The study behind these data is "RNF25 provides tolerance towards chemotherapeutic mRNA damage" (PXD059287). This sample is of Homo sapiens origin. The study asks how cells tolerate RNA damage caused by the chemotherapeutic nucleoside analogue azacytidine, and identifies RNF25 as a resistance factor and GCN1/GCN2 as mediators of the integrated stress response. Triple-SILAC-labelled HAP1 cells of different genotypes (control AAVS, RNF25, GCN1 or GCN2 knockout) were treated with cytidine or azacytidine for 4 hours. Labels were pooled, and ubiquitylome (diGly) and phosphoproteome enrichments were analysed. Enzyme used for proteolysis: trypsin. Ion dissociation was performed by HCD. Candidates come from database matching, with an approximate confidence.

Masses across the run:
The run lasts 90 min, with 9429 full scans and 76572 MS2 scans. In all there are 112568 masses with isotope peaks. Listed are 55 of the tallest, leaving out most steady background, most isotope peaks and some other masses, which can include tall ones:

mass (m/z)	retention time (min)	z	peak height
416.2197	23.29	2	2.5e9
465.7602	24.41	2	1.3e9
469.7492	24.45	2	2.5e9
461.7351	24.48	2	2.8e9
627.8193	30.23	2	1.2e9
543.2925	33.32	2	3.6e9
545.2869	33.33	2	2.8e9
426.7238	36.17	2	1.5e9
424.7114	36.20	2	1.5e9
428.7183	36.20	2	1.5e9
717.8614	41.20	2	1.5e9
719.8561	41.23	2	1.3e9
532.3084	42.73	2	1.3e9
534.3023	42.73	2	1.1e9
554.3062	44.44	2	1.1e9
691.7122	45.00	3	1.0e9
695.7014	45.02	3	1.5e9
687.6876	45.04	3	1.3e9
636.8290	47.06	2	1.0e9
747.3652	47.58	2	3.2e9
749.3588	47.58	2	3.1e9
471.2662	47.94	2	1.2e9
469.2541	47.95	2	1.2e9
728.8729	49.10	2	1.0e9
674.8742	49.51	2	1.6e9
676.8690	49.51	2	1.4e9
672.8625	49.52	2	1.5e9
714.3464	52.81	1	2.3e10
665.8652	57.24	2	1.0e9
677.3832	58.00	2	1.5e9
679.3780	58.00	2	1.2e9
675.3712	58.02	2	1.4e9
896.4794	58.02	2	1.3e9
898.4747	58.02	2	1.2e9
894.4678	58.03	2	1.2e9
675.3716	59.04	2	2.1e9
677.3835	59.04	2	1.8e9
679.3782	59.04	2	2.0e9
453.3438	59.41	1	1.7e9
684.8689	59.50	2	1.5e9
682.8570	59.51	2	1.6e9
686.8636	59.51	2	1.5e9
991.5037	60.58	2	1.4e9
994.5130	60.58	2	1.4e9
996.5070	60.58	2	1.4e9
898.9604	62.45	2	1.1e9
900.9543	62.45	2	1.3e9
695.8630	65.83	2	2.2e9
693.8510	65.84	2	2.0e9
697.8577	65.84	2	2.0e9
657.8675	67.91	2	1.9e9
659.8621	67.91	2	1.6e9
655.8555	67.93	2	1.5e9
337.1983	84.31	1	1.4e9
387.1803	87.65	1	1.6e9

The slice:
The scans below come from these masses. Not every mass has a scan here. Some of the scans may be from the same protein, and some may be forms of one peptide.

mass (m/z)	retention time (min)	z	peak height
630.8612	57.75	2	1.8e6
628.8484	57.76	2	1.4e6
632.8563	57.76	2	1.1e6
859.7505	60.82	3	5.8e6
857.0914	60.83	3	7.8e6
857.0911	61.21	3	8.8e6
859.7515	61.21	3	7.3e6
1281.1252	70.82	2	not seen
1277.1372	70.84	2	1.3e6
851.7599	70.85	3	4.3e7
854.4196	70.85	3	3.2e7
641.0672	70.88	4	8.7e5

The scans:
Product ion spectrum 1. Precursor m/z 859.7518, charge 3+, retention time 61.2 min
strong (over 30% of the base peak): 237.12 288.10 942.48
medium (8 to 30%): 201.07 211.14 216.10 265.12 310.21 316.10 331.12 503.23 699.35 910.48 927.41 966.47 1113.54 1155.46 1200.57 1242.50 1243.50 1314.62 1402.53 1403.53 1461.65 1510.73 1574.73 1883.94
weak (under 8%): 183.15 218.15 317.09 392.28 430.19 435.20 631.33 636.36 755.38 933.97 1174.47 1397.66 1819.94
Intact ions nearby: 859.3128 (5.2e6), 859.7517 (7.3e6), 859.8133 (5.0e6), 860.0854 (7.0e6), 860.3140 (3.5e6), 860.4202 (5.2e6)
Leading candidate: TYNTDVPLVLM[Oxidation]NSFNTDEDTK[Label:13C(6)15N(2)]K[Label:13C(6)15N(2)] (confidence 90%)
Identified fragments: 183.15: int(PL-CO), 211.14: int(PL), 216.10: int(NT), 237.12: a2+, 265.12: b2+, 310.21: int(VPL), 331.12: int(NTD), 392.28: y3+, 430.19: int(NTDV), 636.36: y5+, 910.48: y16-CH4SO++, 933.97: y16-NH3++, 942.48: y16++, 966.47: y8+, 1113.54: y9+, 1200.57: y10+, 1314.62: y11+, 1397.66: y12-CH4SO+, 1461.65: y12+, 1510.73: y13-CH4SO+, 1574.73: y13+, 1819.94: y16-CH4SO+, 1883.94: y16+

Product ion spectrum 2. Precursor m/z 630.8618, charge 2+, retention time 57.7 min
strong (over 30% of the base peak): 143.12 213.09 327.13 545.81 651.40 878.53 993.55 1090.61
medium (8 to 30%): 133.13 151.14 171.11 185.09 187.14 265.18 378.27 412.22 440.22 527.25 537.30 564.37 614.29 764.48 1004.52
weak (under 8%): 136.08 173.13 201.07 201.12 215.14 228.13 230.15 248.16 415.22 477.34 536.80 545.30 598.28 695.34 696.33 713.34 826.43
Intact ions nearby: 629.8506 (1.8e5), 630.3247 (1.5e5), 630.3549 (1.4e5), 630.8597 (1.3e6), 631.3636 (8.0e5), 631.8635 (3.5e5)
Leading candidate: GLPDNISSVLNK[Label:2H(4)] (confidence 99%)
Identified fragments: 133.13: y1-H2O+, 143.12: a2+, 151.14: y1+, 171.11: b2+, 173.13: int(IS-CO), 185.09: int(PD-CO), 201.12: int(IS), 213.09: int(PD), 228.13: int(NI), 248.16: y2-NH3+, 265.18: y2+, 327.13: int(PDN), 378.27: y3+, 440.22: int(LPDN), 477.34: y4+, 527.25: int(PDNIS), 536.80: y10-H2O++, 537.30: y10-NH3++, 545.81: y10++, 564.37: y5+, 651.40: y6+, 764.48: y7+, 878.53: y8+, 993.55: y9+, 1090.61: y10+

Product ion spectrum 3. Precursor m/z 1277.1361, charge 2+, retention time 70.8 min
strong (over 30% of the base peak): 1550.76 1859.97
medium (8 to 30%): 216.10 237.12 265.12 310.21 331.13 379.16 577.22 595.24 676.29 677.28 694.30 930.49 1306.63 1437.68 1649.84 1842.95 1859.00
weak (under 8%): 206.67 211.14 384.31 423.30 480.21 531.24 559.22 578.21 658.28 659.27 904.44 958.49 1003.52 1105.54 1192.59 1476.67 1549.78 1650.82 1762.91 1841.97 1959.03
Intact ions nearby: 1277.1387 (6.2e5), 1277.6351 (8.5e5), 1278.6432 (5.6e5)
Compared with scan 1, this peptide measures about 23.98 Da lighter. Shared peaks include that scan's b2+. Moved by the same mass, divided by the ion's charge: scan 1's y12+ to 1437.68, y13+ to 1550.76, y16+ to 1859.97, y16++ to 930.49.
Leading candidate: TYNTDVPLVLMNSFNTDEDTK[Label:2H(4)]K[Label:2H(4)] (confidence 99%)
Identified fragments: 211.14: int(PL), 216.10: int(NT), 237.12: a2+, 265.12: b2+, 310.21: int(VPL), 331.13: int(NTD), 379.16: b3+, 384.31: y3+, 423.30: int(PLVL), 480.21: b4+, 577.22: b5-H2O+, 578.21: b5-NH3+, 595.24: b5+, 676.29: b6-H2O+, 677.28: b6-NH3+, 694.30: b6+, 904.44: b8+, 930.49: y16++, 958.49: y8+, 1003.52: b9+, 1105.54: y9+, 1192.59: y10+, 1306.63: y11+, 1437.68: y12+, 1550.76: y13+, 1649.84: y14+, 1762.91: y15+, 1841.97: y16-H2O+, 1842.95: y16-NH3+, 1859.97: y16+, 1959.03: y17+

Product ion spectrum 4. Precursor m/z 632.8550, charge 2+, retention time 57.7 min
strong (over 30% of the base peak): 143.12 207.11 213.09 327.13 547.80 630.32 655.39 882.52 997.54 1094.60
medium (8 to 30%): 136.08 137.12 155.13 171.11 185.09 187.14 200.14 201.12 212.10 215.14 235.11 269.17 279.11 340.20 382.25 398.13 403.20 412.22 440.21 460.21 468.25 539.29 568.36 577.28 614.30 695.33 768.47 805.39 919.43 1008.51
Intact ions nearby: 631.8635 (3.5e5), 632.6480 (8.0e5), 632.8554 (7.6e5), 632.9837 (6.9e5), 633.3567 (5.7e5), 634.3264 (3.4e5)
Against scan 2, the neutral mass is about 3.99 Da heavier. Recurring here: that scan's b2+. Shifted by that mass: scan 2's y1+ to 155.13, y2+ to 269.17, y3+ to 382.25, y5+ to 568.36, y6+ to 655.39.
Leading candidate: GLPDNISSVLNK[Label:13C(6)15N(2)] (confidence 99%)
Identified fragments: 137.12: y1-H2O+, 143.12: a2+, 155.13: y1+, 171.11: b2+, 185.09: int(PD-CO), 201.12: int(IS), 213.09: int(PD), 269.17: y2+, 327.13: int(PDN), 382.25: y3+, 440.21: int(LPDN), 539.29: y10-NH3++, 547.80: y10++, 568.36: y5+, 655.39: y6+, 768.47: y7+, 882.52: y8+, 997.54: y9+, 1094.60: y10+

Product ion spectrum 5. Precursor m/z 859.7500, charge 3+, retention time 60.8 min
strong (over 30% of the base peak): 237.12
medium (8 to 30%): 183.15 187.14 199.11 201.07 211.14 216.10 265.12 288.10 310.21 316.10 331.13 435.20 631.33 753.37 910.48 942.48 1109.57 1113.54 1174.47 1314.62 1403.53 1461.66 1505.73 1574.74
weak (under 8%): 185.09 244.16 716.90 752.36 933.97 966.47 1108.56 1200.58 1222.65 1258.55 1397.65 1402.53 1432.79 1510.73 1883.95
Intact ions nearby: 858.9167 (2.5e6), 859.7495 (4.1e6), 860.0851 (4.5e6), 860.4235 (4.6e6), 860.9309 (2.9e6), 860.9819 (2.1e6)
The same precursor as scan 1 and at about the same time. The peaks in common include scan 1's y8+, y9+, y10+, y11+, y12+, y13+, y16+ and y16++.
Leading candidate: TYNTDVPLVLM[Oxidation]NSFNTDEDTK[Label:13C(6)15N(2)]K[Label:13C(6)15N(2)] (confidence 90%)
Identified fragments: 183.15: int(PL-CO), 211.14: int(PL), 216.10: int(NT), 237.12: a2+, 265.12: b2+, 310.21: int(VPL), 331.13: int(NTD), 910.48: y16-CH4SO++, 933.97: y16-NH3++, 942.48: y16++, 966.47: y8+, 1113.54: y9+, 1200.58: y10+, 1314.62: y11+, 1397.65: y12-CH4SO+, 1461.66: y12+, 1510.73: y13-CH4SO+, 1574.74: y13+, 1883.95: y16+

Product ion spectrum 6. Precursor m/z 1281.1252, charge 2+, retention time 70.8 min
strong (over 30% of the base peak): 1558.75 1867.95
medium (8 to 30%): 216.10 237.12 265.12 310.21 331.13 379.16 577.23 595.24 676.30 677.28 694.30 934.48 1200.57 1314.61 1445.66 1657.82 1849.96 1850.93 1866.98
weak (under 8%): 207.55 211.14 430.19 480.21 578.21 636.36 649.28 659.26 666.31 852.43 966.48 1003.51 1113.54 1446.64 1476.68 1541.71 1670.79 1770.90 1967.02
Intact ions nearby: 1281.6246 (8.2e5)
Relative to scan 5, this peptide measures about 15.99 Da lighter. Recurring here: that scan's b2+, y8+, y9+, y10+ and y11+. Moved by the same mass, divided by the ion's charge: that scan's y12+ to 1445.66, y13+ to 1558.75, y16+ to 1867.95, y16++ to 934.48.
Leading candidate: TYNTDVPLVLMNSFNTDEDTK[Label:13C(6)15N(2)]K[Label:13C(6)15N(2)] (confidence 99%)
Identified fragments: 211.14: int(PL), 216.10: int(NT), 237.12: a2+, 265.12: b2+, 310.21: int(VPL), 331.13: int(NTD), 379.16: b3+, 430.19: int(NTDV), 480.21: b4+, 577.23: b5-H2O+, 578.21: b5-NH3+, 595.24: b5+, 636.36: y5+, 666.31: a6+, 676.30: b6-H2O+, 677.28: b6-NH3+, 694.30: b6+, 852.43: y7+, 934.48: y16++, 966.48: y8+, 1003.51: b9+, 1113.54: y9+, 1200.57: y10+, 1314.61: y11+, 1445.66: y12+, 1541.71: y13-NH3+, 1558.75: y13+, 1657.82: y14+, 1770.90: y15+, 1850.93: y16-NH3+, 1867.95: y16+, 1967.02: y17+

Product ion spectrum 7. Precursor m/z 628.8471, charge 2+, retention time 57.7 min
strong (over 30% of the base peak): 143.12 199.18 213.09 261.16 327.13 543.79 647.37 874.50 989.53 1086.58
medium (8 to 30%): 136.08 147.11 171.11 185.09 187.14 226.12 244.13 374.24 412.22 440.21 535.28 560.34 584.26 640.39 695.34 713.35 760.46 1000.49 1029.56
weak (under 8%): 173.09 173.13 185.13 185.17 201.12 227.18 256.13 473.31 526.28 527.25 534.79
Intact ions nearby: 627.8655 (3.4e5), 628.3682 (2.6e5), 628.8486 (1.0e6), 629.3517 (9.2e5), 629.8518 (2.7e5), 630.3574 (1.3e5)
Relative to scan 2, the neutral mass is about 4.03 Da lighter. The peaks in common include scan 2's b2+. Shifted by that mass: that scan's y1+ to 147.11, y2+ to 261.16, y3+ to 374.24, y4+ to 473.31, y5+ to 560.34.
Leading candidate: GLPDNISSVLNK (confidence 99%)
Identified fragments: 143.12: a2+, 147.11: y1+, 171.11: b2+, 173.13: int(IS-CO), 185.09: int(PD-CO), 201.12: int(IS), 213.09: int(PD), 244.13: y2-NH3+, 261.16: y2+, 327.13: int(PDN), 374.24: y3+, 440.21: int(LPDN), 473.31: y4+, 527.25: int(PDNIS), 534.79: y10-H2O++, 535.28: y10-NH3++, 543.79: y10++, 560.34: y5+, 647.37: y6+, 760.46: y7+, 874.50: y8+, 989.53: y9+, 1086.58: y10+

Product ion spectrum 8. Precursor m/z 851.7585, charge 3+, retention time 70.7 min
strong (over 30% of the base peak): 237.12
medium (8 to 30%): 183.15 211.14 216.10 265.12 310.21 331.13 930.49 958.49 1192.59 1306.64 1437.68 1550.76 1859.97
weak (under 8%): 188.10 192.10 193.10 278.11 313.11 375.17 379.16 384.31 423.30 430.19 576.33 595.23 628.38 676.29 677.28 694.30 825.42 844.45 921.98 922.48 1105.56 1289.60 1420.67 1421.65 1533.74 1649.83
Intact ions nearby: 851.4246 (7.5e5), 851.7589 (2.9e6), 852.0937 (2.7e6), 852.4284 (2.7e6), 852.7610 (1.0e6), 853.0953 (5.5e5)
Same neutral mass as scan 3, at another charge and at about the same time. Recurring here: scan 3's y9+, y10+, y11+, y12+, y13+, y14+, y16+ and y16++.
Leading candidate: TYNTDVPLVLMNSFNTDEDTK[Label:2H(4)]K[Label:2H(4)] (confidence 99%)
Identified fragments: 183.15: int(PL-CO), 188.10: int(NT-CO), 211.14: int(PL), 216.10: int(NT), 237.12: a2+, 265.12: b2+, 278.11: int(YN), 310.21: int(VPL), 313.11: int(NTD-H2O), 331.13: int(NTD), 379.16: b3+, 384.31: y3+, 423.30: int(PLVL), 430.19: int(NTDV), 595.23: b5+, 628.38: y5+, 676.29: b6-H2O+, 677.28: b6-NH3+, 694.30: b6+, 825.42: y14++, 844.45: y7+, 921.98: y16-NH3++, 922.48: y16-NH3++ isotope, 930.49: y16++, 958.49: y8+, 1105.56: y9+, 1192.59: y10+, 1289.60: y11-NH3+, 1306.64: y11+, 1420.67: y12-NH3+, 1437.68: y12+, 1533.74: y13-NH3+, 1550.76: y13+, 1649.83: y14+, 1859.97: y16+

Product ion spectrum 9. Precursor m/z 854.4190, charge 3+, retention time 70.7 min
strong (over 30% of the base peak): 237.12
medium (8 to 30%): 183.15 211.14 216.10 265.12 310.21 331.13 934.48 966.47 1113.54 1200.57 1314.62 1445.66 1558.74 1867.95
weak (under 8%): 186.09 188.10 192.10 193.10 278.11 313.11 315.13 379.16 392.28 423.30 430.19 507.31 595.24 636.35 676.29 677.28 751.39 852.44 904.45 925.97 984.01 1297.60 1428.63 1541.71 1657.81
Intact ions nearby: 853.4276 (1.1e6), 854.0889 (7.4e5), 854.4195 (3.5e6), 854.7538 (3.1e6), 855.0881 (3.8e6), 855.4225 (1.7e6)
Same neutral mass as scan 6, at another charge and at about the same time. Shared peaks include that scan's y9+, y10+, y11+, y12+, y13+, y14+, y16+ and y16++.
Leading candidate: TYNTDVPLVLMNSFNTDEDTK[Label:13C(6)15N(2)]K[Label:13C(6)15N(2)] (confidence 99%)
Identified fragments: 183.15: int(PL-CO), 188.10: int(NT-CO), 211.14: int(PL), 216.10: int(NT), 237.12: a2+, 265.12: b2+, 278.11: int(YN), 310.21: int(VPL), 313.11: int(NTD-H2O), 331.13: int(NTD), 392.28: y3+, 423.30: int(PLVL), 430.19: int(NTDV), 507.31: y4+, 595.24: b5+, 636.35: y5+, 676.29: b6-H2O+, 677.28: b6-NH3+, 751.39: y6+, 852.44: y7+, 904.45: b8+, 925.97: y16-NH3++, 934.48: y16++, 966.47: y8+, 984.01: y17++, 1113.54: y9+, 1200.57: y10+, 1297.60: y11-NH3+, 1314.62: y11+, 1428.63: y12-NH3+, 1445.66: y12+, 1541.71: y13-NH3+, 1558.74: y13+, 1657.81: y14+, 1867.95: y16+

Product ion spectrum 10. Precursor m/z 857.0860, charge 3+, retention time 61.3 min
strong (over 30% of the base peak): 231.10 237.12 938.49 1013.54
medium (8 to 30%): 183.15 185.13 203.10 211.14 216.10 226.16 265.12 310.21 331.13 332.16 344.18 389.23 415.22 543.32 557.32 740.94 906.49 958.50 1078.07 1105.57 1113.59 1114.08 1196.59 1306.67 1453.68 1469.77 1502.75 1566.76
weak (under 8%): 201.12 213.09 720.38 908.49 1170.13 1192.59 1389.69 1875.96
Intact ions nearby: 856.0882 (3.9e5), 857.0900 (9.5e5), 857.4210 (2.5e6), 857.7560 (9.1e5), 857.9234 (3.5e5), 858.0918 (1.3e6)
Relative to scan 3, the neutral mass is about 15.98 Da heavier. The peaks in common include scan 3's b2+, y8+ and y10+. Shifted by that mass, divided by the ion's charge: that scan's y12+ to 1453.68, y13+ to 1566.76, y16+ to 1875.96, y16++ to 938.49.
Leading candidate: TYNTDVPLVLM[Oxidation]NSFNTDEDTK[Label:2H(4)]K[Label:2H(4)] (confidence 90%)
Identified fragments: 237.12: a2+, 265.12: b2+, 310.21: int(VPL), 331.13: int(NTD), 906.49: y16-CH4SO++, 938.49: y16++, 958.50: y8+, 1105.57: y9+, 1192.59: y10+, 1453.68: y12+, 1566.76: y13+, 1875.96: y16+

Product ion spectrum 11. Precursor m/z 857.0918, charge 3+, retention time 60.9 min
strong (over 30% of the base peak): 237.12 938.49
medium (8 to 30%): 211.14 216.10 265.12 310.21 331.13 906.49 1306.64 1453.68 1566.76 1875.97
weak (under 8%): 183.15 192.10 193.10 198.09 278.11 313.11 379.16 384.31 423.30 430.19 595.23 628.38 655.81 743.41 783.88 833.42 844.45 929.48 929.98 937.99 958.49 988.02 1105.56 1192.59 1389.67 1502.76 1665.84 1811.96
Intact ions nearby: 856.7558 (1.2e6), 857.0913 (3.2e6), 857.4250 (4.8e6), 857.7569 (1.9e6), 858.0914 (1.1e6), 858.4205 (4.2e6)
The same precursor as scan 10 and at about the same time. Shared peaks include that scan's b2+, y8+, y9+, y10+, y12+, y13+, y16+ and y16++.
Leading candidate: TYNTDVPLVLM[Oxidation]NSFNTDEDTK[Label:2H(4)]K[Label:2H(4)] (confidence 99%)
Identified fragments: 183.15: int(PL-CO), 198.09: int(NT-H2O), 211.14: int(PL), 216.10: int(NT), 237.12: a2+, 265.12: b2+, 278.11: int(YN), 310.21: int(VPL), 313.11: int(NTD-H2O), 331.13: int(NTD), 379.16: b3+, 384.31: y3+, 423.30: int(PLVL), 430.19: int(NTDV), 595.23: b5+, 628.38: y5+, 743.41: y6+, 783.88: y13++, 833.42: y14++, 844.45: y7+, 906.49: y16-CH4SO++, 929.48: y16-H2O++, 929.98: y16-NH3++, 938.49: y16++, 958.49: y8+, 988.02: y17++, 1105.56: y9+, 1192.59: y10+, 1306.64: y11+, 1389.67: y12-CH4SO+, 1453.68: y12+, 1502.76: y13-CH4SO+, 1566.76: y13+, 1665.84: y14+, 1811.96: y16-CH4SO+, 1875.97: y16+

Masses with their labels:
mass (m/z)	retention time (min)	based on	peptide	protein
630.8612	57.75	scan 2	GLPDNISSVLNK[Label:2H(4)]	UGP2
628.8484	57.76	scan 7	GLPDNISSVLNK	UGP2
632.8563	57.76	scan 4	GLPDNISSVLNK[Label:13C(6)15N(2)]	UGP2
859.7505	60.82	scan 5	TYNTDVPLVLM[Oxidation]NSFNTDEDTK[Label:13C(6)15N(2)]K[Label:13C(6)15N(2)]	UGP2
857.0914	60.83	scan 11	TYNTDVPLVLM[Oxidation]NSFNTDEDTK[Label:2H(4)]K[Label:2H(4)]	UGP2
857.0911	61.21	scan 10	TYNTDVPLVLM[Oxidation]NSFNTDEDTK[Label:2H(4)]K[Label:2H(4)]	UGP2
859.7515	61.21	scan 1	TYNTDVPLVLM[Oxidation]NSFNTDEDTK[Label:13C(6)15N(2)]K[Label:13C(6)15N(2)]	UGP2
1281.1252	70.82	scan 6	TYNTDVPLVLMNSFNTDEDTK[Label:13C(6)15N(2)]K[Label:13C(6)15N(2)]	UGP2
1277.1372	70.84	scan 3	TYNTDVPLVLMNSFNTDEDTK[Label:2H(4)]K[Label:2H(4)]	UGP2
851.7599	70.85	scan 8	TYNTDVPLVLMNSFNTDEDTK[Label:2H(4)]K[Label:2H(4)]	UGP2
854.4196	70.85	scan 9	TYNTDVPLVLMNSFNTDEDTK[Label:13C(6)15N(2)]K[Label:13C(6)15N(2)]	UGP2
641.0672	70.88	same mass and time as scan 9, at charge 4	TYNTDVPLVLMNSFNTDEDTK[Label:13C(6)15N(2)]K[Label:13C(6)15N(2)]	UGP2

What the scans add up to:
- Scans 1, 2, 3, 4, 5, 6, 7, 8, 9, 10 and 11: 2 peptides of UTP--glucose-1-phosphate uridylyltransferase (UGP2, Q16851). These scans cover residues 96-107 and 152-173 of its 508 residues.